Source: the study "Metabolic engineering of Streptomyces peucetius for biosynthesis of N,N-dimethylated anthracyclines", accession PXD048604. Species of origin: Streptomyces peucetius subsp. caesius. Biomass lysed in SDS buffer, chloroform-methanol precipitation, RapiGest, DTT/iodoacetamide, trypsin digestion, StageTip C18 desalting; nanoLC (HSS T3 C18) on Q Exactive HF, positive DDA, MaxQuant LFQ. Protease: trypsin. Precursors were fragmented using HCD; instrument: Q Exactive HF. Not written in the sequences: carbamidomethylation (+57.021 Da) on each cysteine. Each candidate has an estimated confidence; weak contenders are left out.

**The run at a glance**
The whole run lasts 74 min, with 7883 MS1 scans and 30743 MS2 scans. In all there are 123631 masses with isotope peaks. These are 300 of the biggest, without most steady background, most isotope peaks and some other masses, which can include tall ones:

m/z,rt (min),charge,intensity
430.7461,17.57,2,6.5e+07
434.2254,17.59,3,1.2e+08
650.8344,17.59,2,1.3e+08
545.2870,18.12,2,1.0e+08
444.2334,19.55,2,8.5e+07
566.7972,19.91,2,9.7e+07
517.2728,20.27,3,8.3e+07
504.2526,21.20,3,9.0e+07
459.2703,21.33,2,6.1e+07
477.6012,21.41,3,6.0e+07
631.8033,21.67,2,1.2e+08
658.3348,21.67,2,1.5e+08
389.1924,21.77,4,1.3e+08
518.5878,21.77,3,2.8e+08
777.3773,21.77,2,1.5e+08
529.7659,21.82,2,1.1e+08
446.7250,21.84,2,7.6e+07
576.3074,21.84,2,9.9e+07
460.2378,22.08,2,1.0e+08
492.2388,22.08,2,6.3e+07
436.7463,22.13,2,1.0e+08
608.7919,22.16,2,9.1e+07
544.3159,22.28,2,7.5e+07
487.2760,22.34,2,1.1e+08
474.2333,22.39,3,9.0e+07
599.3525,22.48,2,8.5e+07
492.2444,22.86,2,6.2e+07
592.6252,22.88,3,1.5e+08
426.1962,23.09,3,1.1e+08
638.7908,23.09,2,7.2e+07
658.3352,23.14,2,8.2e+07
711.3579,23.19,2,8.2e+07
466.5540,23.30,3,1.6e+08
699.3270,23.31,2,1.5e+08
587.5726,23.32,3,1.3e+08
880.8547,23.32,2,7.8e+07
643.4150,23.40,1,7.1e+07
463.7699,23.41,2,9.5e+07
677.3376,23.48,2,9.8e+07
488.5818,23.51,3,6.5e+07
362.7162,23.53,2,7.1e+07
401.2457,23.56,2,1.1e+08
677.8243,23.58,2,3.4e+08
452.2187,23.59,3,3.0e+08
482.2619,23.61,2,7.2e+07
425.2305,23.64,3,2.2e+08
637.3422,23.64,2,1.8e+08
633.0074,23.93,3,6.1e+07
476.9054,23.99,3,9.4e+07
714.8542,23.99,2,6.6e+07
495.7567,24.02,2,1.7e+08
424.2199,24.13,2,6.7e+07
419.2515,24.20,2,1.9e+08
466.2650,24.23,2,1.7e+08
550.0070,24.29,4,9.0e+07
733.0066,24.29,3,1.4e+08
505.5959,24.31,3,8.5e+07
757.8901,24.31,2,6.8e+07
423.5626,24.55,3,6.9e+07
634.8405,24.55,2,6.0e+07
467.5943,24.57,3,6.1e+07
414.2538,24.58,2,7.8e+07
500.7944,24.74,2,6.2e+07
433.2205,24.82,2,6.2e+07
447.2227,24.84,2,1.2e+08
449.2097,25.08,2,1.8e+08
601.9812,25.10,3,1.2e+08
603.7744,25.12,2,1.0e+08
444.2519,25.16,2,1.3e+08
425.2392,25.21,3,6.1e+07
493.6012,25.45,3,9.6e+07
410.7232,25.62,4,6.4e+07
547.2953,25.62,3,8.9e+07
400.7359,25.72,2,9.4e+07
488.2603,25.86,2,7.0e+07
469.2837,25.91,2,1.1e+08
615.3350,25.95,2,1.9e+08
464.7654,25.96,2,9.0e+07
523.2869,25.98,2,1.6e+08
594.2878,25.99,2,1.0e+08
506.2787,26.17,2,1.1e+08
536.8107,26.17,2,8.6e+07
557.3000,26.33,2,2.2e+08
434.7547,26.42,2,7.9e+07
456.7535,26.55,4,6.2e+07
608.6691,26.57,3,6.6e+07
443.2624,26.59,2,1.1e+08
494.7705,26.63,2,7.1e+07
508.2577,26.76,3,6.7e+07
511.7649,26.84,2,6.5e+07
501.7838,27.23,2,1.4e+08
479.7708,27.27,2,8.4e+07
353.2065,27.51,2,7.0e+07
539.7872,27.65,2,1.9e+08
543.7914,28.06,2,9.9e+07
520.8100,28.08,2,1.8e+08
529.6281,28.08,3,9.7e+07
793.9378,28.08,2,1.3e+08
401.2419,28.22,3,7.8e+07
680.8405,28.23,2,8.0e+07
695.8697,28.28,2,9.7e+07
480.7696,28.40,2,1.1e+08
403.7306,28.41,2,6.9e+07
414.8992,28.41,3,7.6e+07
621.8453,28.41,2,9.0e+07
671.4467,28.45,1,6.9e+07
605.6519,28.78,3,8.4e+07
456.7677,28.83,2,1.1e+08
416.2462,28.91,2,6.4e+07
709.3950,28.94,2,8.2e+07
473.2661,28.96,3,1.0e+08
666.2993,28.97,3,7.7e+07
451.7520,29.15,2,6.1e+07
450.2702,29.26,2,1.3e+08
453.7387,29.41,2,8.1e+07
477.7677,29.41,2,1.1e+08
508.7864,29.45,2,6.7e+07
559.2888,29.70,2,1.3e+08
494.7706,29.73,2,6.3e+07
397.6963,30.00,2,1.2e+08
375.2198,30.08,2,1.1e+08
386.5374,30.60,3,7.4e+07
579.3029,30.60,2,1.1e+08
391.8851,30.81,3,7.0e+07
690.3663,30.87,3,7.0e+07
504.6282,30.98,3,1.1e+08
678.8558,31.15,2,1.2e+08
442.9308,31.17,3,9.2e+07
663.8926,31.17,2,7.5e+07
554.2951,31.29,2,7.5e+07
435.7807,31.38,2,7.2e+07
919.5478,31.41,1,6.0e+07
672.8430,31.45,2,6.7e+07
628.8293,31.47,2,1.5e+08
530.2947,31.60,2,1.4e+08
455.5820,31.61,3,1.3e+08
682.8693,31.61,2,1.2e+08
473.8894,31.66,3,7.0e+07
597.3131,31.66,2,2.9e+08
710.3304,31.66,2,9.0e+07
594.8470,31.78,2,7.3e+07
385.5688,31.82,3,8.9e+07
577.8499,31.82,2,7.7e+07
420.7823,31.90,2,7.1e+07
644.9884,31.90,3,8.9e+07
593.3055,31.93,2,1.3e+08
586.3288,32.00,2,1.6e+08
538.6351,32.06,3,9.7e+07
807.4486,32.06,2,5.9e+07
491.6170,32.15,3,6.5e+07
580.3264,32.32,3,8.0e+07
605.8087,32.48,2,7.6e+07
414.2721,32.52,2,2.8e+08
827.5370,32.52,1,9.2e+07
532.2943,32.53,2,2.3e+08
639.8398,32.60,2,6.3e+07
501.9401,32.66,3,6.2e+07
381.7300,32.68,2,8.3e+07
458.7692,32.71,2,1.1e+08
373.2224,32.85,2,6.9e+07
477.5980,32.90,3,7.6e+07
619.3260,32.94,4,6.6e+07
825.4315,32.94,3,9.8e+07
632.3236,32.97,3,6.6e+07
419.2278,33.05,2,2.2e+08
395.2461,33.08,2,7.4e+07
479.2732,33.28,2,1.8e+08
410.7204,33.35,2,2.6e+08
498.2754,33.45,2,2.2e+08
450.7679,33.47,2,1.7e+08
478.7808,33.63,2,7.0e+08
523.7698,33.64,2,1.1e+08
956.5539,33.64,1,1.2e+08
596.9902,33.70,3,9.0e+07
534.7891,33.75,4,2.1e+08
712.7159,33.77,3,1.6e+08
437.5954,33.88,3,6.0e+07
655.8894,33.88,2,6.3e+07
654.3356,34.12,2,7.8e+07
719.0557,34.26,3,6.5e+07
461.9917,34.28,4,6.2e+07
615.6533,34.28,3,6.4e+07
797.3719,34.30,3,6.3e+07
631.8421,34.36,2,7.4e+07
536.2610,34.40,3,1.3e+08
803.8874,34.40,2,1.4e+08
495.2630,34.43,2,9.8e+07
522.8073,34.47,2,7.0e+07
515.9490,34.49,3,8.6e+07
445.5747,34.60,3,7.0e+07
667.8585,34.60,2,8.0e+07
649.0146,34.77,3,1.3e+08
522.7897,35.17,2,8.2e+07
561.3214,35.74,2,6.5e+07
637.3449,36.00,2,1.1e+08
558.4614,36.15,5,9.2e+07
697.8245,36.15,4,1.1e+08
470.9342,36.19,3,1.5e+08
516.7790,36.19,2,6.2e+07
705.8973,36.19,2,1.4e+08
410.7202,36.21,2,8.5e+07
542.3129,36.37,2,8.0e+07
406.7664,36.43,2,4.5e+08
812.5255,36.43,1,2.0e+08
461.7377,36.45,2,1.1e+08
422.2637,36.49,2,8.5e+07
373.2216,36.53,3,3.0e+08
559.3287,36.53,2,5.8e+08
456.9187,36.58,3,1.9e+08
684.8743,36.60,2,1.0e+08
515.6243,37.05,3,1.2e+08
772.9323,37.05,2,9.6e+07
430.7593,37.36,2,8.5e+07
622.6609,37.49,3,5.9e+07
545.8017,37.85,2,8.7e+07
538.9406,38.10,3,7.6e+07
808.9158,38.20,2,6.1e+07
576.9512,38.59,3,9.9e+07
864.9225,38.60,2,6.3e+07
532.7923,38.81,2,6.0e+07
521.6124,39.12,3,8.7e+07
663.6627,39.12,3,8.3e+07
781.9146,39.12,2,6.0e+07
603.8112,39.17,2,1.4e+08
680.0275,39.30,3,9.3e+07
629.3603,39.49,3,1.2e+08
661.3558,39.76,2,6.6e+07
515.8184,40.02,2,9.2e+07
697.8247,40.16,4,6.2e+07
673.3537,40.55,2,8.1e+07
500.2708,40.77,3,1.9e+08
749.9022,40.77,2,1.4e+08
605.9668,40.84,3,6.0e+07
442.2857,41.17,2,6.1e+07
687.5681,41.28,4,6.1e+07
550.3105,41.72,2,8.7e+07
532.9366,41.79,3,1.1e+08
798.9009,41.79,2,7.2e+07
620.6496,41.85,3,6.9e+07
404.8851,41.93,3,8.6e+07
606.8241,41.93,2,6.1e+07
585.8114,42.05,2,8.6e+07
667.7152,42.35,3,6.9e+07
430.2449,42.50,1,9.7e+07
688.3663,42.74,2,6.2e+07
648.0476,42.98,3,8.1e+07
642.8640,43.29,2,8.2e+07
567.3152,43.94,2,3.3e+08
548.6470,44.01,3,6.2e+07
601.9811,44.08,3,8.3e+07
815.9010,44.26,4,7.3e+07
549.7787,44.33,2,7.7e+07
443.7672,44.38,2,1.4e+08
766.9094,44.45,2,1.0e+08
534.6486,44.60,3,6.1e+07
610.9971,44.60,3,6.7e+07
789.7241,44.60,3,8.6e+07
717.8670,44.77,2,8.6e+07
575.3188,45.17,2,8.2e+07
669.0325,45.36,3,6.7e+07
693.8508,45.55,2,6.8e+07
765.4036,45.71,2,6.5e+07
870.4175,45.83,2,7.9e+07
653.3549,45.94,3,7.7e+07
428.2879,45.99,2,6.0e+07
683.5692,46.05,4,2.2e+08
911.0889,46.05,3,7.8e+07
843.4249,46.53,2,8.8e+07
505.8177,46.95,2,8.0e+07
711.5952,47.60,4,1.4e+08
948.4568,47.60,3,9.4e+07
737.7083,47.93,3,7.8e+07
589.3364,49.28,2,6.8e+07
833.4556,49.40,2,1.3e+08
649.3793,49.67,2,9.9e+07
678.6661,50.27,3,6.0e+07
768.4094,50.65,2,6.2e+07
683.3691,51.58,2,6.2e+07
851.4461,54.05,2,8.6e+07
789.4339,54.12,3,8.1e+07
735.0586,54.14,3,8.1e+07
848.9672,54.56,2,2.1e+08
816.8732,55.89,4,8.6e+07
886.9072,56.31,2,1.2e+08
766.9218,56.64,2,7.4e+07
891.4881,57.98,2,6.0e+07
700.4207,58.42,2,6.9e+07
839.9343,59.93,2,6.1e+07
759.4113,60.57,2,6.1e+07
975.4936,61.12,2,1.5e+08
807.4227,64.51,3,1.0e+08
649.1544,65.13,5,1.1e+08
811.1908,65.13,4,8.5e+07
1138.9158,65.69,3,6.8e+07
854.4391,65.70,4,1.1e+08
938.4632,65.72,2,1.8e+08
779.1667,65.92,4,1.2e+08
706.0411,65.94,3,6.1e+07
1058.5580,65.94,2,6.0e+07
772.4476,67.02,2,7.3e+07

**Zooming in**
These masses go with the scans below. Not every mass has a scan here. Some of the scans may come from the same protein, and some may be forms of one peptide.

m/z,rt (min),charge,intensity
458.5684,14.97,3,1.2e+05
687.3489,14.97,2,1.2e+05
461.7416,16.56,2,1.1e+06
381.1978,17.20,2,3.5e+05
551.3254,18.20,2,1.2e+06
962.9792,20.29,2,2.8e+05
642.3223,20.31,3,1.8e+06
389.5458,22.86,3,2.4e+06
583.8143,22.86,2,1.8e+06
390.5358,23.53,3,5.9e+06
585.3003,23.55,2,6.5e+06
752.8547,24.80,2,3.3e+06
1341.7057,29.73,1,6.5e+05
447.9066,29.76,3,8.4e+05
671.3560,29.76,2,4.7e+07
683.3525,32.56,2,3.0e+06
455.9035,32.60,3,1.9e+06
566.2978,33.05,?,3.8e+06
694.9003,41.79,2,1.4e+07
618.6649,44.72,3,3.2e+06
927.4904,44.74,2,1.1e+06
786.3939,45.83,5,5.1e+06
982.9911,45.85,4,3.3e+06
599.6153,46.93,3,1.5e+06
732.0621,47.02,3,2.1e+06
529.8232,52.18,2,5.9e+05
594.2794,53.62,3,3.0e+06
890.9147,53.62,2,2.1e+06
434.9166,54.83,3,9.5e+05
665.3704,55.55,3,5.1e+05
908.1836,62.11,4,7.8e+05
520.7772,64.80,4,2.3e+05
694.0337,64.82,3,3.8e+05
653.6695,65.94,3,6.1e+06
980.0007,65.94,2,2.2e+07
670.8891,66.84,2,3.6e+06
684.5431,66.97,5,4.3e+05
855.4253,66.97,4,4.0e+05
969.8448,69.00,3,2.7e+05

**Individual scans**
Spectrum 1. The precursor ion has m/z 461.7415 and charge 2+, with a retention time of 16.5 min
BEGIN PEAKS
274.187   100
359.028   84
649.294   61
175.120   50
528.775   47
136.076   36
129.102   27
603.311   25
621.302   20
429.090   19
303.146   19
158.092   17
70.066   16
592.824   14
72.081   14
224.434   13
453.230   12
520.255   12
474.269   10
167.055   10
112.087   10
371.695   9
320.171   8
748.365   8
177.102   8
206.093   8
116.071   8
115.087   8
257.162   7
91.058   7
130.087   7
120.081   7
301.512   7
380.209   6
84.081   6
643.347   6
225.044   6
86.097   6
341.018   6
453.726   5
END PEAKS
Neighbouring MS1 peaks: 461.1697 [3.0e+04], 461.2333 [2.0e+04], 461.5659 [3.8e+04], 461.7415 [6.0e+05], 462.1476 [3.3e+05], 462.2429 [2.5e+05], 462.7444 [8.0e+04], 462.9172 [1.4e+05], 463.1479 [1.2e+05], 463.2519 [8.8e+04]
Annotation: 175.120 y1 +R; 274.187 y2 +V; 474.269 y4 +AE; 603.311 y5 +E; 380.209 y6++ +R; 320.171 b2 +YR; 520.255 b4 +EA; 649.294 b5 +E; 748.365 b6 +V; 158.092 y1-NH3; 257.162 y2-NH3; 371.695 y6-NH3++; 303.146 b2-NH3; 621.302 a5; 453.230 parent-NH3++; 72.081 Imm-V; 112.087 Imm-R-NH3; 136.076 Imm-Y
Peptide: YREAEVR (confidence 99%)
Protein: Developmental transcriptional regulator BldC (bldC, A0ABY6IB66)

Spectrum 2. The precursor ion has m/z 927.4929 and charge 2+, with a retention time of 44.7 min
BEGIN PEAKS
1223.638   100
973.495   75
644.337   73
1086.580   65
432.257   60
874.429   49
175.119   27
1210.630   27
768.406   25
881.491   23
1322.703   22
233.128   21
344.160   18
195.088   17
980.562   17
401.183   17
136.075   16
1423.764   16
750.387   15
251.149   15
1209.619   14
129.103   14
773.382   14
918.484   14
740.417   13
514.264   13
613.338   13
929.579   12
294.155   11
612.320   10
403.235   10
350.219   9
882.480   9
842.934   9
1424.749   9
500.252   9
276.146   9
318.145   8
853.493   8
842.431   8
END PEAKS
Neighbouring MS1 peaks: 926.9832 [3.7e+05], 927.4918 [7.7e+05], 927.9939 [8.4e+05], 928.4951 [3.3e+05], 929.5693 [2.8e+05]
Annotation: 175.119 y1 +R; 432.257 y4 +AVS; 644.337 y6 +PD; 773.382 y7 +E; 874.429 y8 +T; 973.495 y9 +V; 1086.580 y10 +L; 1223.638 y11 +H; 612.320 y11++; 1322.703 y12 +V; 1423.764 y13 +T; 842.431 y15++ +PY; 768.406 b7; 881.491 b8 +L; 980.562 b9 +V; 514.264 b5-H2O; 613.338 b6-H2O; 750.387 b7-H2O; 853.493 a8; 918.484 parent-H2O++; 251.149 HL internal; 318.145 GPY internal; 350.219 VHL internal; 136.075 Imm-Y; 842.934 y15++ M+1
Peptide: LGPYTVHLVTEPDAVSR (confidence 99%)

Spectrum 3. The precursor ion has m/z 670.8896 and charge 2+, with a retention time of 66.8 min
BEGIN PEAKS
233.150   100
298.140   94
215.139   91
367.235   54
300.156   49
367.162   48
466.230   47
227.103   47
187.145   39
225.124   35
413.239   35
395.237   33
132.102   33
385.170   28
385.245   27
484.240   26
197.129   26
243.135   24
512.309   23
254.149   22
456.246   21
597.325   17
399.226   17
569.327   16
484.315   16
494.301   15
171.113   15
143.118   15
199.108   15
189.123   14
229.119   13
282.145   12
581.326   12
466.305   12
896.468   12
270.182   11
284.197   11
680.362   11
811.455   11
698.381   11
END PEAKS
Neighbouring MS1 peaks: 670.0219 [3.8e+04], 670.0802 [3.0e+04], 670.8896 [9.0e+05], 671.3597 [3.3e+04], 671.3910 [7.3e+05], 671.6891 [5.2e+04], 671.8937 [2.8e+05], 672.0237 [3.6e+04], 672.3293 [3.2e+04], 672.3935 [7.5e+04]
Annotation: nothing assigned
Peptide: no peptide assigned

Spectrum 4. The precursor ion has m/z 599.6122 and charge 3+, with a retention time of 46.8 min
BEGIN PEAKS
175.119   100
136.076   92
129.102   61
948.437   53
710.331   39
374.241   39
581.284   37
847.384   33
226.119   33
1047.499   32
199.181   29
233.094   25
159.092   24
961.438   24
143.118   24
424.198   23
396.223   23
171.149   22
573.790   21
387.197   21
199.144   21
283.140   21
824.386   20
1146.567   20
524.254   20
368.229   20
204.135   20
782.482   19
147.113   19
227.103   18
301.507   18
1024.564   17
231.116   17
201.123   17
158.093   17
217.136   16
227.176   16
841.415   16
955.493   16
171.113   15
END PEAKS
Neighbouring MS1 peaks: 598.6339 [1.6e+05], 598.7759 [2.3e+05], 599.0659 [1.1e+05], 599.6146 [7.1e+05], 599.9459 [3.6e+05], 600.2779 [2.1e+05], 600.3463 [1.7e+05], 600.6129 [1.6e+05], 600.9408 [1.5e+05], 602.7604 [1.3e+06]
Annotation: 175.119 y1 +R; 581.284 y5; 710.331 y6 +E; 847.384 y7 +H; 424.198 y7++; 948.437 y8 +T; 1047.499 y9 +V; 524.254 y9++; 1146.567 y10 +V; 573.790 y10++; 158.093 y1-NH3
Peptide: DGM[Oxidation]TMVVVTHEMGFAR (confidence 55%); else DGMTM[Oxidation]VVVTHEMGFAR (confidence 35%)
The doubt is over which residue is modified.
Protein: Amino acid ABC transporter ATP-binding protein (OGH68_27330, A0ABY6IF47)

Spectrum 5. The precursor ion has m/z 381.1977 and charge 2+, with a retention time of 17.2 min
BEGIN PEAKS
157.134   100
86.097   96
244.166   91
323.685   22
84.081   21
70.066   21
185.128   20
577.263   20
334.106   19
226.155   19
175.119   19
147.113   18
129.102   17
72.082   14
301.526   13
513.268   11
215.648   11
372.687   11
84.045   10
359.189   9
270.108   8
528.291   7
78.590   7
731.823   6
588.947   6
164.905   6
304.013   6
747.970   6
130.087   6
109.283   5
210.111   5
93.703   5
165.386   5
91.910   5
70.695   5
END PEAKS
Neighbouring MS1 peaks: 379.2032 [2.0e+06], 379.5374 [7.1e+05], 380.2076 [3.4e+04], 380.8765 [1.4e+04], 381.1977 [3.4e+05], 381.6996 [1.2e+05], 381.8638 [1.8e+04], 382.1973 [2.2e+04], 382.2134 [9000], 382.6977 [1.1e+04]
Annotation: 147.113 y1 +K; 244.166 y2 +P; 359.189 y3 +D; 577.263 y5 +AM[Oxidation]; 185.128 b2 +AL; 129.102 y1-H2O; 130.087 y1-NH3; 226.155 y2-H2O; 513.268 y5-CH4SO; 157.134 a2; 372.687 parent-NH3++; 334.106 AM[Oxidation]D internal; 70.066 Imm-P; 84.081 Imm-K-NH3; 86.097 Imm-L/I
Peptide: ALAM[Oxidation]DPK (confidence 99%)
Protein: Amino acid ABC transporter ATP-binding protein (OGH68_27330, A0ABY6IF47)

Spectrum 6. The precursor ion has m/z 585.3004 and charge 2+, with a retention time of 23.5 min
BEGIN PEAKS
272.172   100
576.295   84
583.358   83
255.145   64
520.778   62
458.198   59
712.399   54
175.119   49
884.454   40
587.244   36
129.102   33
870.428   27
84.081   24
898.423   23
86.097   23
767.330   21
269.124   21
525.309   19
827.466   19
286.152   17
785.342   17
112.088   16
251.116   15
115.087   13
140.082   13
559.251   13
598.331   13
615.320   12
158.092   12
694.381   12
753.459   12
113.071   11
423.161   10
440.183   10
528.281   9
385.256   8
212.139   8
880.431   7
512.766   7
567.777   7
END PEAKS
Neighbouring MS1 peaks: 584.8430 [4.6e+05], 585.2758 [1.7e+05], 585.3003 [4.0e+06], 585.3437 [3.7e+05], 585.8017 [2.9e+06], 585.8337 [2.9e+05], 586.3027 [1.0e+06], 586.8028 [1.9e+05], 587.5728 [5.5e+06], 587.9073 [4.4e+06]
Annotation: 175.119 y1 +R; 272.172 y2 +P; 385.256 y3 +I; 583.358 y5 +PT; 712.399 y6 +E; 884.454 y8 +GD; 520.778 y9++ +R; 286.152 b2 +ER; 458.198 b4 +GD; 587.244 b5 +E; 785.342 b7 +PT; 898.423 b8 +I; 158.092 y1-NH3; 255.145 y2-NH3; 694.381 y6-H2O; 269.124 b2-NH3; 767.330 b7-H2O; 559.251 a5; 870.428 a8; 576.295 parent-H2O++; 86.097 Imm-L/I; 112.088 Imm-R-NH3
Peptide: ERGDEPTIPR (confidence 99%)

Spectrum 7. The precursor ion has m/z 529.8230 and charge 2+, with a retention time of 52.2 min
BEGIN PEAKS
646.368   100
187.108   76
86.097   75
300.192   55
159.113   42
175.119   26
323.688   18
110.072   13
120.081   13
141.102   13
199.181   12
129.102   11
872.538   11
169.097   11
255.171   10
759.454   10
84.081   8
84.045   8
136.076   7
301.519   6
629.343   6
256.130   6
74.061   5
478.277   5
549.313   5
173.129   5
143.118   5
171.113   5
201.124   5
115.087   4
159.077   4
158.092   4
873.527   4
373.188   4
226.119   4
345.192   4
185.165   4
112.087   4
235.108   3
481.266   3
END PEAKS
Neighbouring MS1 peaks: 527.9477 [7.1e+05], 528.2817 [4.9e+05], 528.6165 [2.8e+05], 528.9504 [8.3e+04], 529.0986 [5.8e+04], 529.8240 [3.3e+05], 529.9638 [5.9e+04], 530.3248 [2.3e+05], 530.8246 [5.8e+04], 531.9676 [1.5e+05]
Annotation: 175.119 y1 +R; 478.277 y4 +GFV; 549.313 y5 +A; 646.368 y6 +P; 323.688 y6++; 759.454 y7 +I; 872.538 y8 +L; 187.108 b2 +SV; 300.192 b3 +L; 158.092 y1-NH3; 629.343 y6-NH3; 169.097 b2-H2O; 159.113 a2; 226.119 PAG internal; 373.188 PAGF internal; 86.097 Imm-L/I; 112.087 Imm-R-NH3; 120.081 Imm-F
Peptide: SVLIPAGFVR (confidence 99%)

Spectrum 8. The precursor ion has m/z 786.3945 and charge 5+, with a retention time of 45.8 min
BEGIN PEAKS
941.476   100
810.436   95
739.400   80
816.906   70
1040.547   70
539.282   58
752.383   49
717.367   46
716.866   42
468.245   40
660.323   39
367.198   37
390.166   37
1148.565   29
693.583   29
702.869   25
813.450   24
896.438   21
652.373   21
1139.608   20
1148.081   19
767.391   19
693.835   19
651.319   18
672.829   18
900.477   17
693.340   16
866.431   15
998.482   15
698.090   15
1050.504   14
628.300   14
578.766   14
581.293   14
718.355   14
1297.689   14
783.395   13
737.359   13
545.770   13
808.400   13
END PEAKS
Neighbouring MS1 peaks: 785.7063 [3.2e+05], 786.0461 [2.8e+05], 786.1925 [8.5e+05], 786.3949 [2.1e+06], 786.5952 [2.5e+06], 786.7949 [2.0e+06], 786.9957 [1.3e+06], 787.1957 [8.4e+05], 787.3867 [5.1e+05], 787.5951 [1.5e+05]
Annotation: 367.198 y3 +YGK; 468.245 y4 +T; 539.282 y5 +A; 652.373 y6 +I; 739.400 y7 +S; 810.436 y8 +A; 941.476 y9 +M; 1040.547 y10 +V; 1139.608 y11 +V; 1297.689 y13 +GT; 1148.081 y21++; 545.770 b10++; 581.293 b11++ +A; 660.323 b13++ +TG; 716.866 b14++ +I; 752.383 b15++ +A; 816.906 b16++ +E; 651.319 b6-NH3; 808.400 b16-NH3++; 390.166 EPY internal; 717.367 b14++ M+1
Peptide: KAYAYAVEHGATGIAEPYEVKDEHGTVVMASIATYGK as its M+1 isotope (confidence 90%)

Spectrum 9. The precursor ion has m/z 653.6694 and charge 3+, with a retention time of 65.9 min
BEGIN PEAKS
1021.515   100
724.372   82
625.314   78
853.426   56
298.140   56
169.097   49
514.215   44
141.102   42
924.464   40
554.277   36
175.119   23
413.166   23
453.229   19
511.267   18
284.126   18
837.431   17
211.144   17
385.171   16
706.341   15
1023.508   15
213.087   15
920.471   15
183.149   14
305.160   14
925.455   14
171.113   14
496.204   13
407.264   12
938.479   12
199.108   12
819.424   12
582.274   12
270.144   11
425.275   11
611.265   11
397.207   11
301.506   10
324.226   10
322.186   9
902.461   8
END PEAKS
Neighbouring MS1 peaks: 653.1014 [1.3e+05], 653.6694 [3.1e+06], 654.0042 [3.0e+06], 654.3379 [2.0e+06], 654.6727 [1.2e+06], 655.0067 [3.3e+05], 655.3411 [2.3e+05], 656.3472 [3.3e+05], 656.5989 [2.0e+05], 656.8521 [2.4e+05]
Annotation: 175.119 y1 +R; 322.186 y2 +F; 453.229 y3 +M; 554.277 y4 +T; 625.314 y5 +A; 724.372 y6 +V; 853.426 y7 +E; 924.464 y8 +A; 1021.515 y9 +P; 511.267 y9++; 199.108 b2 +TP; 385.171 b4 +DA; 514.215 b5 +E; 611.265 b6 +P; 837.431 b8 +LL; 938.479 b9 +T; 305.160 y2-NH3; 496.204 b5-H2O; 706.341 b7-H2O; 819.424 b8-H2O; 920.471 b9-H2O; 171.113 a2; 141.102 PA-CO internal; 169.097 PA internal; 183.149 PL-CO internal; 211.144 PL internal; 213.087 PD internal; 270.144 TPA internal; 284.126 PDA internal; 298.140 AEP internal; 324.226 PLL internal; 397.207 PAEV internal; 413.166 PDAE internal; 425.275 PLLT internal
Peptide: TPDAEPLLTPAEVATMFR (confidence 99%)
Protein: Developmental transcriptional regulator BldC (bldC, A0ABY6IB66)

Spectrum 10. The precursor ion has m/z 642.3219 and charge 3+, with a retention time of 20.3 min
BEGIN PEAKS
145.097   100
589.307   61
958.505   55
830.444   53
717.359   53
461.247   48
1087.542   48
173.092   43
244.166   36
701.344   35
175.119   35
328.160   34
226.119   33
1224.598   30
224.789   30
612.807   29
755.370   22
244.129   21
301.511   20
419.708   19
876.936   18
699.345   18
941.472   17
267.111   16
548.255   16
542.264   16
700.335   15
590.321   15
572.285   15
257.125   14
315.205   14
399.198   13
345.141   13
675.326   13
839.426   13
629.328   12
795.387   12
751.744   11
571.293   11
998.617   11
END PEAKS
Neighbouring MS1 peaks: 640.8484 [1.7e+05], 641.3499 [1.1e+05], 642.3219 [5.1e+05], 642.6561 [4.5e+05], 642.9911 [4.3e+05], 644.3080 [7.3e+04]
Annotation: 175.119 y1 +R; 461.247 y4 +GTQ; 589.307 y5 +Q; 717.359 y6 +Q; 830.444 y7 +L; 958.505 y8 +Q; 1087.542 y9 +E; 1224.598 y10 +H; 612.807 y10++; 755.370 y13++ +DAV; 876.936 y15++ +DK; 173.092 b2 +TA; 701.344 b7; 419.708 b8++ +H; 548.255 b10++ +EQ; 571.293 y5-H2O; 572.285 y5-NH3; 699.345 y6-H2O; 700.335 y6-NH3; 941.472 y8-NH3; 145.097 a2; 244.129 DK internal; 257.125 QQ internal
Peptide: TADKDAVHEQLQQGTQR (confidence 99%)

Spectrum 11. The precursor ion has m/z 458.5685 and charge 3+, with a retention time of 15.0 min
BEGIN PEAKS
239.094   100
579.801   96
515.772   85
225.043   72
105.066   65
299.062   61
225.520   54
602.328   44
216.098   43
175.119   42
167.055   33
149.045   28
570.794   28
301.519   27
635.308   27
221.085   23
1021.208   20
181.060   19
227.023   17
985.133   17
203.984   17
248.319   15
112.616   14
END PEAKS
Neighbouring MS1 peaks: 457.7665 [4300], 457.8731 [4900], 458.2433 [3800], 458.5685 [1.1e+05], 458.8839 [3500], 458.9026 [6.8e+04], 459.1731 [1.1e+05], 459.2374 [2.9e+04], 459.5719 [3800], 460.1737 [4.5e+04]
Annotation: 175.119 y1 +R; 602.328 y6; 515.772 y10++; 579.801 y11++ +Q; 216.098 b2 +SQ; 570.794 y11-H2O++; 635.308 y12-NH3++
Peptide: SQQGTNRPSGSVR (confidence 90%)

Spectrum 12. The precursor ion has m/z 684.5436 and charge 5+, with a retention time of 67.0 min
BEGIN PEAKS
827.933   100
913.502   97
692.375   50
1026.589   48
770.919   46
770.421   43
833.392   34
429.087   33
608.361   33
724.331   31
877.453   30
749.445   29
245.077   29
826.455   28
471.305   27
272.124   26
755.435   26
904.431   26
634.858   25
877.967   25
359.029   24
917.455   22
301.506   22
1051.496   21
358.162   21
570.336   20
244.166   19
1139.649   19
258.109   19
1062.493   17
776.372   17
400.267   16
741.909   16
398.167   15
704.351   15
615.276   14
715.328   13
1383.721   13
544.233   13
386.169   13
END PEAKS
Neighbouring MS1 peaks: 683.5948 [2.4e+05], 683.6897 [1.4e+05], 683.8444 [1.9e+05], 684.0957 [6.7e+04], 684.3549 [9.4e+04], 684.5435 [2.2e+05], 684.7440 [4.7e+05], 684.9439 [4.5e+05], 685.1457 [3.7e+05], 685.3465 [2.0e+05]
Annotation: 244.166 y2 +PK; 400.267 y3 +R; 471.305 y4 +A; 608.361 y5 +H; 755.435 y6 +F; 826.455 y7 +A; 913.502 y8 +S; 1026.589 y9 +L; 1139.649 y10 +L; 570.336 y10++; 634.858 y11++ +E; 1383.721 y12 +D; 692.375 y12++; 741.909 y13++ +V; 770.421 y14++ +G; 827.933 y15++ +D; 877.453 y16++ +V; 258.109 b3 +ADA; 386.169 b4 +Q; 544.233 b6 +SA; 615.276 b7 +A; 724.331 b17++; 833.392 b19++ +FA; 715.328 b17-H2O++; 245.077 DE internal; 272.124 AAE internal; 358.162 DEL internal; 770.919 y14++ M+1
Peptide: ADAQSAAGGGPGHVAAEFAVDGVDELLSAFHARPK (confidence 99%)

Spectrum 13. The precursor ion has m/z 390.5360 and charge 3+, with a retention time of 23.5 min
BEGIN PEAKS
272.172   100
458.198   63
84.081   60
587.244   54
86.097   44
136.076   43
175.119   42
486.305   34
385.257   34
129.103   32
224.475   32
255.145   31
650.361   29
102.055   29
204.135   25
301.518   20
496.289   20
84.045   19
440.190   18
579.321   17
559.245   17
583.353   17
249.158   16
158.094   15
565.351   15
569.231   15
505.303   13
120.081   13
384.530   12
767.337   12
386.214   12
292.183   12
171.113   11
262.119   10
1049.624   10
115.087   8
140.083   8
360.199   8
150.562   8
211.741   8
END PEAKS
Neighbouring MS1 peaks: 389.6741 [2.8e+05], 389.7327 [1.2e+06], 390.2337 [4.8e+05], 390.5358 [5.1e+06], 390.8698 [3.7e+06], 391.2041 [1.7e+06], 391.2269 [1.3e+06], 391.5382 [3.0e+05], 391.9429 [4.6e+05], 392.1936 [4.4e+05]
The same neutral mass as scan 6, at another charge and at about the same time. Shared peaks include scan 6's b4, b5, y1, y2, y3 and y5.
Annotation: 175.119 y1 +R; 272.172 y2 +P; 385.257 y3 +I; 486.305 y4 +T; 583.353 y5 +P; 292.183 y5++; 458.198 b4; 587.244 b5 +E; 158.094 y1-NH3; 255.145 y2-NH3; 565.351 y5-H2O; 440.190 b4-H2O; 569.231 b5-H2O; 767.337 b7-H2O; 102.055 a1; 559.245 a5; 384.530 parent-H2O+++; 84.045 Imm-E-H2O; 86.097 Imm-L/I
Peptide: ERGDEPTIPR (confidence 99%)

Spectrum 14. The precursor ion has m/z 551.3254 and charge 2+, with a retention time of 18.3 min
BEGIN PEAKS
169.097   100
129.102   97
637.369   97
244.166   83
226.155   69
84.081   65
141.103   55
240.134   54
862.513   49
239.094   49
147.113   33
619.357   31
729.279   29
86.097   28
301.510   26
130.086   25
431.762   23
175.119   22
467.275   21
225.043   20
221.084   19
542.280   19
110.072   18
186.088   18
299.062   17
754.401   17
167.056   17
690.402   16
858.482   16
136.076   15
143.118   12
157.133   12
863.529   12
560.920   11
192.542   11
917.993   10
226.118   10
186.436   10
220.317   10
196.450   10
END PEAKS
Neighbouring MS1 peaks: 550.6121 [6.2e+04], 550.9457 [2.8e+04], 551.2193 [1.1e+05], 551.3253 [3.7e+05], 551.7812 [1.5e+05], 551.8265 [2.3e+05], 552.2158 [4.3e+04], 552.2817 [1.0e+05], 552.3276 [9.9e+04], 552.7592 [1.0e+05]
Annotation: nothing assigned
Peptide: unidentified

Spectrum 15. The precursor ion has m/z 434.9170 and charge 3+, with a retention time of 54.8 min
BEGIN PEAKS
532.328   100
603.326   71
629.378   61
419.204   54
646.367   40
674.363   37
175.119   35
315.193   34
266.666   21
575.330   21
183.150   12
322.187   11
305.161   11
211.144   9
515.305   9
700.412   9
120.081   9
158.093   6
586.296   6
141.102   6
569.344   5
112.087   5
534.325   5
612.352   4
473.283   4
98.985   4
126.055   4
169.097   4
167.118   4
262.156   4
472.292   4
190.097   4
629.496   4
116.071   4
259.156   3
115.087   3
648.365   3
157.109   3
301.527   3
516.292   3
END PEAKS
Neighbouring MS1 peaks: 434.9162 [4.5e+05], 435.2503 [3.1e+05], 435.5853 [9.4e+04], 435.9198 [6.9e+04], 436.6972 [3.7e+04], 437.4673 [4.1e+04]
Annotation: 175.119 y1 +R; 322.187 y2 +F; 532.328 y4 +PL; 266.666 y4++; 629.378 y5 +P; 315.193 y5++; 700.412 y6 +A; 419.204 b3 +RFD; 603.326 b5 +LA; 674.363 b6 +A; 157.109 y1-H2O; 158.093 y1-NH3; 305.161 y2-NH3; 612.352 y5-NH3; 586.296 b5-NH3; 575.330 a5; 646.367 a6; 141.102 AP-CO internal; 169.097 AP internal; 183.150 PL-CO internal; 211.144 PL internal; 112.087 Imm-R-NH3; 120.081 Imm-F
Peptide: RFDLAAPPLFR (confidence 99%)

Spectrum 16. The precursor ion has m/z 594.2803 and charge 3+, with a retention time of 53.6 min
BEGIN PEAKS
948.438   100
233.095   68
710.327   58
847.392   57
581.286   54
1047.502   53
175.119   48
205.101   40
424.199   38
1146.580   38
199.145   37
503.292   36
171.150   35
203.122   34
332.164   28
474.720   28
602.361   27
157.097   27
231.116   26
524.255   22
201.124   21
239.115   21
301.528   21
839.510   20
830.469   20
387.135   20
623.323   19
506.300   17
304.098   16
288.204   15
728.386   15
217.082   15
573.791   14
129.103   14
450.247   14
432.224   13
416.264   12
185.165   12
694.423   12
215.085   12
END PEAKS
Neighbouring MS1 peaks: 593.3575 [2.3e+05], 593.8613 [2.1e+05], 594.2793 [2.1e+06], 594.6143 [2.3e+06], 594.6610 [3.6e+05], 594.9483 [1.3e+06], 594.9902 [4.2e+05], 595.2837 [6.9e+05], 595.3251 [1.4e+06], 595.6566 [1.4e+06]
Annotation: 175.119 y1 +R; 450.247 y4 +GFA; 581.286 y5 +M; 710.327 y6 +E; 847.392 y7 +H; 424.199 y7++; 948.438 y8 +T; 474.720 y8++; 1047.502 y9 +V; 524.255 y9++; 1146.580 y10 +V; 573.791 y10++; 623.323 y11++ +V; 304.098 b3 +DGM; 387.135 b4-H2O; 171.150 VV-CO internal; 199.145 VV internal; 201.124 VT internal; 203.122 MV-CO internal; 205.101 MT-CO internal; 215.085 MT-H2O internal; 231.116 MV internal; 233.095 MT internal; 239.115 TH internal; 332.164 TMV internal
Peptide: DGMTMVVVTHEMGFAR (confidence 99%)
Protein: Amino acid ABC transporter ATP-binding protein (OGH68_27330, A0ABY6IF47)

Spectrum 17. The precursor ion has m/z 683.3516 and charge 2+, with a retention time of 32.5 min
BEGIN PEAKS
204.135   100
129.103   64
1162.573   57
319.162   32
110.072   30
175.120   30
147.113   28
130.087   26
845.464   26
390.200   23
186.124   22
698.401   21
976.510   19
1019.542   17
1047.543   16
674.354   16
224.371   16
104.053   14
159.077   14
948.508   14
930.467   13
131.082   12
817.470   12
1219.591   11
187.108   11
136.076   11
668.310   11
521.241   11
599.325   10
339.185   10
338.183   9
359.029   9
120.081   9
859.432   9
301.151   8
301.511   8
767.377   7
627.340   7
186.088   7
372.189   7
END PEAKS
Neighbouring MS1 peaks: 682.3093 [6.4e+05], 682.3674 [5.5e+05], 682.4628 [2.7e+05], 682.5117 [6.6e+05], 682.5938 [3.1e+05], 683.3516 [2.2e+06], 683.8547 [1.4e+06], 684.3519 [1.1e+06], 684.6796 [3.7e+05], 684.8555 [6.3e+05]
Annotation: 147.113 y1 +K; 204.135 y2 +G; 319.162 y3 +D; 390.200 y4 +A; 521.241 y5 +M; 668.310 y6 +F; 767.377 y7 +V; 159.077 b2 +SA; 599.325 b6; 698.401 b7 +V; 845.464 b8 +F; 976.510 b9 +M; 1047.543 b10 +A; 1162.573 b11 +D; 1219.591 b12 +G; 129.103 y1-H2O; 130.087 y1-NH3; 186.124 y2-H2O; 187.108 y2-NH3; 301.151 y3-H2O; 372.189 y4-H2O; 131.082 a2; 817.470 a8; 948.508 a9; 1019.542 a10; 186.088 AN internal; 104.053 Imm-M; 120.081 Imm-F
Peptide: SAANRVVFMADGK (confidence 99%)
Protein: Amino acid ABC transporter ATP-binding protein (OGH68_27330, A0ABY6IF47)

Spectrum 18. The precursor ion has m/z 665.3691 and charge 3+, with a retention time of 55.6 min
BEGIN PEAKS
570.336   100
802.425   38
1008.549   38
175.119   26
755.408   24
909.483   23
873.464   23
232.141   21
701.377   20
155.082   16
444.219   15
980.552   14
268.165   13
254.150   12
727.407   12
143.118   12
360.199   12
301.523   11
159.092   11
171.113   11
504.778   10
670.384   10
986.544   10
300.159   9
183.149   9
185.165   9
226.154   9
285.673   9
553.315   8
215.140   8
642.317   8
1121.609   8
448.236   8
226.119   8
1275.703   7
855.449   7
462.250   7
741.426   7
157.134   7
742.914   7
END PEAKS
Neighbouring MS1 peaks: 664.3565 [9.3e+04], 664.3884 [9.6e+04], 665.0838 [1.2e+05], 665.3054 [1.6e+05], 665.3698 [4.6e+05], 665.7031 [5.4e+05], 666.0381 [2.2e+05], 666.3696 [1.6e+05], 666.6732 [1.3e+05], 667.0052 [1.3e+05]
Annotation: 175.119 y1 +R; 360.199 y4 +GGA; 570.336 y6 +PL; 285.673 y6++; 701.377 y7 +M; 802.425 y8 +T; 873.464 y9 +A; 986.544 y10 +L; 642.317 b5; 755.408 b6 +L; 909.483 b8 +PG; 1008.549 b9 +V; 504.778 b9++; 553.315 y6-NH3; 855.449 y9-H2O; 1275.703 b12-H2O; 727.407 a6; 980.552 a9; 143.118 LG-CO internal; 155.082 PG internal; 171.113 LG internal; 254.150 PGV internal; 268.165 LPG internal
Peptide: LDREQLPGVLATMPLGGAR (confidence 99%)

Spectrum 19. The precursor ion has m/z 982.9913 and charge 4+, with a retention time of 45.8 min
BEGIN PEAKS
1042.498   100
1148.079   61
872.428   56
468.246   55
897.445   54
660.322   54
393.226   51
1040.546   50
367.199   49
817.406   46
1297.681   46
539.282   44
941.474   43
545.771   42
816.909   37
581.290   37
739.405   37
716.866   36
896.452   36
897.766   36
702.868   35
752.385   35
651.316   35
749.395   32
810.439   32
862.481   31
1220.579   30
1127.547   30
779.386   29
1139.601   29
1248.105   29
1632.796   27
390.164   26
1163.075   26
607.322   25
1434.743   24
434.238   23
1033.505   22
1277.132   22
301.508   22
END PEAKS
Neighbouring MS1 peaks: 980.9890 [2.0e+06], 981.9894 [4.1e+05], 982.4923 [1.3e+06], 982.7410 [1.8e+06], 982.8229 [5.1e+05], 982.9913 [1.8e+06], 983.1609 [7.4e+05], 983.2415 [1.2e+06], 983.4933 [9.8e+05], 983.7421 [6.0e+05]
Annotation: 367.199 y3 +YGK; 468.246 y4 +T; 539.282 y5 +A; 739.405 y7 +SI; 810.439 y8 +A; 941.474 y9 +M; 1040.546 y10 +V; 1139.601 y11 +V; 1297.681 y13 +GT; 1434.743 y14 +H; 1148.079 y21++; 1248.105 y23++ +AE; 434.238 b4; 896.452 b8; 1033.505 b9 +H; 545.771 b10++ +G; 581.290 b11++ +A; 660.322 b13++ +TG; 716.866 b14++ +I; 752.385 b15++ +A; 1632.796 b16 +E; 816.909 b16++; 651.316 b6-NH3; 749.395 b7-H2O; 390.164 EPY internal; 817.406 b16++ M+1
Peptide: KAYAYAVEHGATGIAEPYEVKDEHGTVVMASIATYGK as its M+2 isotope (confidence 99%)

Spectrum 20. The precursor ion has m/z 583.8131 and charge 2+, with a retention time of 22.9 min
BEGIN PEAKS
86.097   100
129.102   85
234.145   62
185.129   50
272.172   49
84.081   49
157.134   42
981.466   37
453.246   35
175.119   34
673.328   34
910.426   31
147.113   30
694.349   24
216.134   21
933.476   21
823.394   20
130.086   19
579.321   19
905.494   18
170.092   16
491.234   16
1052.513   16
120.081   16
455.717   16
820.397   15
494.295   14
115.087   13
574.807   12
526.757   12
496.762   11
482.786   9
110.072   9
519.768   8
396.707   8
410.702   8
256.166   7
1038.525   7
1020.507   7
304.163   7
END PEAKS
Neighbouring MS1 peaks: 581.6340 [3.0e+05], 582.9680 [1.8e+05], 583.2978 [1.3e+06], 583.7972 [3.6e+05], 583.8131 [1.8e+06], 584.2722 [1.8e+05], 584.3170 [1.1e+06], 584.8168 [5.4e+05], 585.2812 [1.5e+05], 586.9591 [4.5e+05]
Annotation: 147.113 y1 +K; 234.145 y2 +S; 494.295 y4 +FL; 482.786 y8++; 673.328 b6; 820.397 b7 +F; 410.702 b7++; 933.476 b8 +L; 1020.507 b9 +S; 129.102 y1-H2O; 130.086 y1-NH3; 216.134 y2-H2O; 574.807 parent-H2O++; 84.081 Imm-K-NH3; 86.097 Imm-L/I; 120.081 Imm-F
Peptide: SDRAKDFLSK (confidence 99%)
Protein: Amino acid ABC transporter ATP-binding protein (OGH68_27330, A0ABY6IF47)

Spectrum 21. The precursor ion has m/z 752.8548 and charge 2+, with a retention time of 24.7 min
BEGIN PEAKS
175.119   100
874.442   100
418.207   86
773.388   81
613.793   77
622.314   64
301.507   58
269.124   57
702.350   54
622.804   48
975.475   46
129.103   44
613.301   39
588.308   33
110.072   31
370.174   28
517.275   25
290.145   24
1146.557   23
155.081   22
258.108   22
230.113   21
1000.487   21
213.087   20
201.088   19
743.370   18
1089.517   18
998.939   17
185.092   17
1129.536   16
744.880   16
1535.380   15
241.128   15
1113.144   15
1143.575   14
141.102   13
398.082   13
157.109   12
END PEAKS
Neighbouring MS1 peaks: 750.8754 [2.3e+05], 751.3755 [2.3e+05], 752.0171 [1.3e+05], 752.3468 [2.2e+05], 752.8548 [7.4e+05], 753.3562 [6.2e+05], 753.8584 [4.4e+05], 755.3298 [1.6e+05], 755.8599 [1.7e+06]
Annotation: nothing assigned
Peptide: not identified

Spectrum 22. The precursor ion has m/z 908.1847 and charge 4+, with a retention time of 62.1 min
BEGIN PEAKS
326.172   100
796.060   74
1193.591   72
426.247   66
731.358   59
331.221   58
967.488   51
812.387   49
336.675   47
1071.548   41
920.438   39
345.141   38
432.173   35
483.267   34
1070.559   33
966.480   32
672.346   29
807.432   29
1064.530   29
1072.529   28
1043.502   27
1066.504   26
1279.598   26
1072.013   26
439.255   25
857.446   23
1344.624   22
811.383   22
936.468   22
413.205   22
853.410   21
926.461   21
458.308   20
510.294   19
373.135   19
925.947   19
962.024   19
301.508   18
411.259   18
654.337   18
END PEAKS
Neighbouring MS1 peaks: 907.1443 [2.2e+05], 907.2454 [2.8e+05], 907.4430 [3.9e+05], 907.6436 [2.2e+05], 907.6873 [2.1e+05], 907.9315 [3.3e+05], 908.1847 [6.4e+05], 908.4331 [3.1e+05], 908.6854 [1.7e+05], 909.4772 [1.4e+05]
Annotation: 331.221 y2 +RR; 672.346 y5 +EPD; 336.675 y5++; 812.387 y14++; 925.947 y16++ +NL; 1193.591 y21++; 796.060 y21+++; 1279.598 y23++ +GD; 853.410 y23+++; 345.141 b3 +SEQ; 432.173 b4 +S; 654.337 y5-H2O; 326.172 PLD internal; 373.135 AEGD internal; 413.205 SPLD internal; 439.255 PLDL internal; 510.294 PLDLA internal
Peptide: SEQSPLDLAEGDPFGPHNLPYGVFTTADEPDRR as its M+2 isotope (confidence 70%); else SEQSPLDLAEGDPFGPHN[Deamidated]LPYGVFTTADEPDRR as its M+1 isotope (confidence 20%)
A deamidated peptide is hard to tell from a heavier isotope of the unmodified one.

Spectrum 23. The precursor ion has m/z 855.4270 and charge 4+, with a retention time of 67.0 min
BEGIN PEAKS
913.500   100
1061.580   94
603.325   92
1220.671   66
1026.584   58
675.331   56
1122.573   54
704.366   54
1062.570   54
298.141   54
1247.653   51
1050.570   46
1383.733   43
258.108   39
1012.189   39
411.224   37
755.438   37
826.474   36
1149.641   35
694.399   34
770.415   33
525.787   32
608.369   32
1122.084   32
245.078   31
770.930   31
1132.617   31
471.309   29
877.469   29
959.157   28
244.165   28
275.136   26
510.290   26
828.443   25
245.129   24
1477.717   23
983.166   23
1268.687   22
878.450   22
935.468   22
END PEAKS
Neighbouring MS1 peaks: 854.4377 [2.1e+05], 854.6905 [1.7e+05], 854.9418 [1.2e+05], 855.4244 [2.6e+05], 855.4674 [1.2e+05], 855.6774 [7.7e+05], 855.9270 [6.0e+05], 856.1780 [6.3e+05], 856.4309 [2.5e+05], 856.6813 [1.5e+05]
The same neutral mass as scan 12, in a different charge state and at about the same time. Shared peaks include scan 12's y5, y6, y7, y8, y9, y12, y14++ and y16++.
Annotation: 244.165 y2 +PK; 471.309 y4 +AR; 608.369 y5 +H; 755.438 y6 +F; 826.474 y7 +A; 913.500 y8 +S; 1026.584 y9 +L; 1268.687 y11 +EL; 1383.733 y12 +D; 770.415 y14++ +GV; 877.469 y16++ +VD; 1122.084 y21++; 878.450 y25+++; 935.468 y28+++ +GGG; 959.157 y29+++ +A; 258.108 b3 +ADA
Peptide: ADAQSAAGGGPGHVAAEFAVDGVDELLSAFHARPK (confidence 90%)

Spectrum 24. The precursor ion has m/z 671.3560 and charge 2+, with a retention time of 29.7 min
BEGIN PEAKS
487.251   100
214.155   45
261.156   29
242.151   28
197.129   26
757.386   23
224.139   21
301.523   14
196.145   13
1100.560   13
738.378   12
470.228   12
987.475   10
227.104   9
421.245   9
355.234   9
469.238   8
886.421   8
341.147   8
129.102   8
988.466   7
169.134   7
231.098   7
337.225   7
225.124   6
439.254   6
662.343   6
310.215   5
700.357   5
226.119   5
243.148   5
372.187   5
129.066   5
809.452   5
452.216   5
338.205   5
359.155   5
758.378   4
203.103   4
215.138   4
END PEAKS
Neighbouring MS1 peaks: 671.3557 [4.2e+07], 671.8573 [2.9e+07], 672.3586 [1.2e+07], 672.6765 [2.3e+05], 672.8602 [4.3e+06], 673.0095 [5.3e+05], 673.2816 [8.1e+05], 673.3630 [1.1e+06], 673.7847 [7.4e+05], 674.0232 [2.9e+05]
Annotation: 261.156 y2 +NK; 487.251 y4 +PE; 700.357 y7 +GGV; 757.386 y8 +G; 886.421 y9 +E; 987.475 y10 +T; 1100.560 y11 +I; 242.151 b2 +QL; 355.234 b3 +I; 129.102 y1-H2O; 243.148 y2-H2O; 372.187 y3-H2O; 469.238 y4-H2O; 470.228 y4-NH3; 224.139 b2-H2O; 225.124 b2-NH3; 337.225 b3-H2O; 338.205 b3-NH3; 439.254 b4-NH3; 738.378 b8-H2O; 214.155 a2; 662.343 parent-H2O++; 169.134 VP-CO internal; 197.129 VP internal; 203.103 TE-CO internal; 215.138 IT internal; 227.104 PE internal; 231.098 TE internal; 341.147 PEN internal
Peptide: QLITEGGGVPENK (confidence 99%)

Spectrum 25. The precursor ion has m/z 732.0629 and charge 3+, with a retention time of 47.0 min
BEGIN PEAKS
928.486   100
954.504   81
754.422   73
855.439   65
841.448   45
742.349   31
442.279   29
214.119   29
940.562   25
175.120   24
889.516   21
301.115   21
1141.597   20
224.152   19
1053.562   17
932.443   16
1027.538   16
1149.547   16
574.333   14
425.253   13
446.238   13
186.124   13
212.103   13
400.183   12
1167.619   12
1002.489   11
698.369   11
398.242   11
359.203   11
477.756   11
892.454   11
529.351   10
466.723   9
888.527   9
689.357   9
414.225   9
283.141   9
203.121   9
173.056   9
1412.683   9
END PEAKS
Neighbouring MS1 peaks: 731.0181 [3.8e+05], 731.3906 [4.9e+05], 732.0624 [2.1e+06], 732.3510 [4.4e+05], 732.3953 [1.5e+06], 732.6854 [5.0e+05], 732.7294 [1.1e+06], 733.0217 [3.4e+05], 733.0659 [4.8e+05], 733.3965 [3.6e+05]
Annotation: 175.120 y1 +R; 442.279 y4 +PGL; 754.422 y7 +PNT; 841.448 y8 +S; 928.486 y9 +S; 1141.597 y11 +NV; 742.349 b7; 855.439 b8 +L; 954.504 b9 +V; 477.756 b9++; 1053.562 b10 +V; 1167.619 b11 +N; 425.253 y4-NH3; 186.124 VN-CO internal; 212.103 PN internal; 214.119 VN internal; 400.183 SPNT internal
Peptide: LAAHADYLVVNVSSPNTPGLR (confidence 99%)

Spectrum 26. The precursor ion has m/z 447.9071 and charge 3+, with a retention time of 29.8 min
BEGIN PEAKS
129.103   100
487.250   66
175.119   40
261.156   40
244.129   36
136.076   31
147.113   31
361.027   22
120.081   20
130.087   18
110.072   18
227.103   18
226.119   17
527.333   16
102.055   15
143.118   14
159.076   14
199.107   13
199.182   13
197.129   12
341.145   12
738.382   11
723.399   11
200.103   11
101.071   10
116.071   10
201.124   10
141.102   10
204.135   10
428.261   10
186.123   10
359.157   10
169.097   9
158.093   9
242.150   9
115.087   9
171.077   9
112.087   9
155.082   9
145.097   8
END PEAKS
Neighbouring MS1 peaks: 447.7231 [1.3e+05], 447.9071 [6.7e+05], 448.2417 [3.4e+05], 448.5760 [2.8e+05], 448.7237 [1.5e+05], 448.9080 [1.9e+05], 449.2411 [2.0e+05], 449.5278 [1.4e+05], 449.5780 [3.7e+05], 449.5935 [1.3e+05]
Same neutral mass as scan 24, at another charge and at about the same time. The peaks in common include that scan's b2, y2 and y4.
Annotation: 147.113 y1 +K; 261.156 y2 +N; 487.250 y4 +PE; 244.129 y4++; 242.150 b2 +QL; 129.103 y1-H2O; 130.087 y1-NH3; 738.382 b8-H2O; 101.071 a1; 341.145 PEN internal; 102.055 Imm-E
Peptide: QLITEGGGVPENK (confidence 90%)

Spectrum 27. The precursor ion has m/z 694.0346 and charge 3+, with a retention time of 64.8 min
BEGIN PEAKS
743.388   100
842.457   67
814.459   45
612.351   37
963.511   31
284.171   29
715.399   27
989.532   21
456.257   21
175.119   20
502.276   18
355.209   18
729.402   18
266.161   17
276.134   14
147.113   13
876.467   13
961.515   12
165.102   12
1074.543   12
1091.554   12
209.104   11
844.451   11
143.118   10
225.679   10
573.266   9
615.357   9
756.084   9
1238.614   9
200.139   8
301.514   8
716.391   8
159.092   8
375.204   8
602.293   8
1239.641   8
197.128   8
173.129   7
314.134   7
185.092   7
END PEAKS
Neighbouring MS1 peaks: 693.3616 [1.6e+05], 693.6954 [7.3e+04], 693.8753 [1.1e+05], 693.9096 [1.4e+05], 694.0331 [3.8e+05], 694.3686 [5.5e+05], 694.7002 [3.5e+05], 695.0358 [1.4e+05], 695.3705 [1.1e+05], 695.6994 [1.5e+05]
Annotation: 147.113 y1 +K; 284.171 y2 +H; 355.209 y3 +A; 502.276 y4 +F; 615.357 y5 +L; 729.402 y6 +N; 876.467 y7 +F; 963.511 y8 +S; 1091.554 y9 +Q; 1238.614 y10 +F; 456.257 b4; 612.351 b6 +VG; 743.388 b7 +M; 842.457 b8 +V; 989.532 b9 +F; 266.161 y2-H2O; 1074.543 y9-NH3; 814.459 a8; 209.104 AH internal; 276.134 FQ internal; 375.204 VFQ internal
Peptide: LRADVGMVFQSFNLFAHK (confidence 99%)
Protein: Amino acid ABC transporter ATP-binding protein (OGH68_27330, A0ABY6IF47)

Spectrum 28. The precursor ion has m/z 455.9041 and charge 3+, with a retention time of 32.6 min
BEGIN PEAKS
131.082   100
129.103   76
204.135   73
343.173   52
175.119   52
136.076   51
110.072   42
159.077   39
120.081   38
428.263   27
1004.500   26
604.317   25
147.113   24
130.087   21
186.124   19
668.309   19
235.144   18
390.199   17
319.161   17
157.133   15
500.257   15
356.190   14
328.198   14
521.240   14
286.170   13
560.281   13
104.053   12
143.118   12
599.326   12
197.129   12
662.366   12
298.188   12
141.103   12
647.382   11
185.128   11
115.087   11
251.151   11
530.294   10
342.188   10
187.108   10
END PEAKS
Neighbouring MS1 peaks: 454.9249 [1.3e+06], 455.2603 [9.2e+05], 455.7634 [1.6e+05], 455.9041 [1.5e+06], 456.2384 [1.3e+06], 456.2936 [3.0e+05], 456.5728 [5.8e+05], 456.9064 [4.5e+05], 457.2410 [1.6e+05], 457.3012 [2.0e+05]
Same neutral mass as scan 17, in a different charge state and at about the same time. The peaks in common include scan 17's b2, b6, y1, y2, y3, y4, y5 and y6.
Annotation: 147.113 y1 +K; 204.135 y2 +G; 319.161 y3 +D; 390.199 y4 +A; 521.240 y5 +M; 668.309 y6 +F; 604.317 y11++; 159.077 b2 +SA; 500.257 b5 +ANR; 599.326 b6 +V; 129.103 y1-H2O; 130.087 y1-NH3; 186.124 y2-H2O; 187.108 y2-NH3; 560.281 y10-NH3++; 131.082 a2; 342.188 ANR internal; 104.053 Imm-M; 120.081 Imm-F
Peptide: SAANRVVFMADGK (confidence 99%)
Protein: Amino acid ABC transporter ATP-binding protein (OGH68_27330, A0ABY6IF47)

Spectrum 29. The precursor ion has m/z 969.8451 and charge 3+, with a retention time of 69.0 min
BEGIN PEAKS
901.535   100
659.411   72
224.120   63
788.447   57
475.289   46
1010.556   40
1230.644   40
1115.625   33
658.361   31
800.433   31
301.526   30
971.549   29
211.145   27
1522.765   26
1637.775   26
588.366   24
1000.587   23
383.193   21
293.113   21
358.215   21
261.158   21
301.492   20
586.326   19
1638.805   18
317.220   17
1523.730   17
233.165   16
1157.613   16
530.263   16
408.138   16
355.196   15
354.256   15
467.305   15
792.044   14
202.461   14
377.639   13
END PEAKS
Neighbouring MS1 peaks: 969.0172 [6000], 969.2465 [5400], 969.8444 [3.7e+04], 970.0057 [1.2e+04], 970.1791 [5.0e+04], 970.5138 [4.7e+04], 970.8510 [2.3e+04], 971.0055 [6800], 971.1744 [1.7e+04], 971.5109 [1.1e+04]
Annotation: 317.220 y3 +AVK; 475.289 y5 +SA; 588.366 y6 +L; 659.411 y7 +A; 788.447 y8 +E; 901.535 y9 +L; 1000.587 y10 +V; 1115.625 y11 +D; 1230.644 y12 +D; 1522.765 y14 +YE; 1637.775 y15 +D; 467.305 b5; 800.433 b8 +GEF; 1010.556 b10 +PI; 1157.613 b11 +F; 211.145 PI internal; 233.165 IF-CO internal; 261.158 IF internal; 293.113 YE internal; 383.193 PVGE internal; 408.138 DYE internal
Peptide: AAKPVGEFPIFLDYEDDVLEALSAAVK (confidence 99%)

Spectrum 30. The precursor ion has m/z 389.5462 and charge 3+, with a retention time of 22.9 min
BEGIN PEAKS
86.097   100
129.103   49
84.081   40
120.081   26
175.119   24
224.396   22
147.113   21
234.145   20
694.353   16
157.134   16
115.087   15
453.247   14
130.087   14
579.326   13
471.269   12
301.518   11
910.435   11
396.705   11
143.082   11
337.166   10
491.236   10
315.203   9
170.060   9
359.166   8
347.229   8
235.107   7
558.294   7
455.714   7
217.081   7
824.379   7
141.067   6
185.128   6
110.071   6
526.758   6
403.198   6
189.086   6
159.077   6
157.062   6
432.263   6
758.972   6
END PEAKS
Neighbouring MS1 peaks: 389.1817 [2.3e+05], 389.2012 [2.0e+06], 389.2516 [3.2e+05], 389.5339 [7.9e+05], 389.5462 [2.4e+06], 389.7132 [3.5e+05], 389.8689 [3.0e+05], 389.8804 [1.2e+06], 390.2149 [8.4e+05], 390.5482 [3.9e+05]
Annotation: 147.113 y1 +K; 234.145 y2 +S; 347.229 y3 +L; 359.166 b3 +SDR; 558.294 b5 +AK; 337.166 b6++ +D; 129.103 y1-H2O; 130.087 y1-NH3; 471.269 DRAK internal; 84.081 Imm-K-NH3; 86.097 Imm-L/I; 120.081 Imm-F
Peptide: SDRAKDFLSK (confidence 99%)
Protein: Amino acid ABC transporter ATP-binding protein (OGH68_27330, A0ABY6IF47)

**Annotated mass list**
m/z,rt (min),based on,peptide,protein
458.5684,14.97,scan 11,SQQGTNRPSGSVR,-
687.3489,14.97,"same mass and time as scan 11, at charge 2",SQQGTNRPSGSVR,-
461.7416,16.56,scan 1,YREAEVR,bldC
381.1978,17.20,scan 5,ALAM[Oxidation]DPK,Amino acid ABC transporter ATP-binding protein (A0ABY6IF47)
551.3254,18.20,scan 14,unlabelled,-
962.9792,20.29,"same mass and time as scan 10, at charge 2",TADKDAVHEQLQQGTQR,-
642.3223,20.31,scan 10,TADKDAVHEQLQQGTQR,-
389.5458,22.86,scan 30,SDRAKDFLSK,Amino acid ABC transporter ATP-binding protein (A0ABY6IF47)
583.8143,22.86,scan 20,SDRAKDFLSK,Amino acid ABC transporter ATP-binding protein (A0ABY6IF47)
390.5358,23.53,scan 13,ERGDEPTIPR,-
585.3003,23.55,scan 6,ERGDEPTIPR,-
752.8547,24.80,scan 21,unlabelled,-
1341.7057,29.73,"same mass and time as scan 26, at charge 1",QLITEGGGVPENK,-
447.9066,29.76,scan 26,QLITEGGGVPENK,-
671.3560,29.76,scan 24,QLITEGGGVPENK,-
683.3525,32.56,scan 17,SAANRVVFMADGK,Amino acid ABC transporter ATP-binding protein (A0ABY6IF47)
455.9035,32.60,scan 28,SAANRVVFMADGK,Amino acid ABC transporter ATP-binding protein (A0ABY6IF47)
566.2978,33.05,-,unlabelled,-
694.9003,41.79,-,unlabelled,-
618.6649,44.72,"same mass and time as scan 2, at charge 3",LGPYTVHLVTEPDAVSR,-
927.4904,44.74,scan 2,LGPYTVHLVTEPDAVSR,-
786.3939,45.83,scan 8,KAYAYAVEHGATGIAEPYEVKDEHGTVVMASIATYGK as its M+1 isotope,-
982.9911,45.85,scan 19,KAYAYAVEHGATGIAEPYEVKDEHGTVVMASIATYGK as its M+2 isotope,-
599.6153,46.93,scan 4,DGM[Oxidation]TMVVVTHEMGFAR (site uncertain),Amino acid ABC transporter ATP-binding protein (A0ABY6IF47)
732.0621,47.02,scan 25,LAAHADYLVVNVSSPNTPGLR,-
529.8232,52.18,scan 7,SVLIPAGFVR,-
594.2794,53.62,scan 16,DGMTMVVVTHEMGFAR,Amino acid ABC transporter ATP-binding protein (A0ABY6IF47)
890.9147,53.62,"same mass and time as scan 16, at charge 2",DGMTMVVVTHEMGFAR,Amino acid ABC transporter ATP-binding protein (A0ABY6IF47)
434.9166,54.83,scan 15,RFDLAAPPLFR,-
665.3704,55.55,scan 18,LDREQLPGVLATMPLGGAR,-
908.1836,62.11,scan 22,SEQSPLDLAEGDPFGPHNLPYGVFTTADEPDRR as its M+2 isotope (uncertain),-
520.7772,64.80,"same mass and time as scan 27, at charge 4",LRADVGMVFQSFNLFAHK,Amino acid ABC transporter ATP-binding protein (A0ABY6IF47)
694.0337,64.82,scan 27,LRADVGMVFQSFNLFAHK,Amino acid ABC transporter ATP-binding protein (A0ABY6IF47)
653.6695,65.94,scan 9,TPDAEPLLTPAEVATMFR,bldC
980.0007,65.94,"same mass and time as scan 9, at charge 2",TPDAEPLLTPAEVATMFR,bldC
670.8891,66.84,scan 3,unlabelled,-
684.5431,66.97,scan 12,ADAQSAAGGGPGHVAAEFAVDGVDELLSAFHARPK,-
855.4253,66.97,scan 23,ADAQSAAGGGPGHVAAEFAVDGVDELLSAFHARPK,-
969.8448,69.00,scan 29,AAKPVGEFPIFLDYEDDVLEALSAAVK,-

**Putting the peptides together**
- Scans 1 and 9: 2 peptides of Developmental transcriptional regulator BldC (bldC, A0ABY6IB66). These scans cover residues 5-22 and 49-55 of its 68 residues.
- Scans 4, 5, 16, 17, 20, 27, 28 and 30: 5 peptides of Amino acid ABC transporter ATP-binding protein (OGH68_27330, A0ABY6IF47). These scans cover residues 93-110, 168-174, 203-231 and 247-256 of its 260 residues.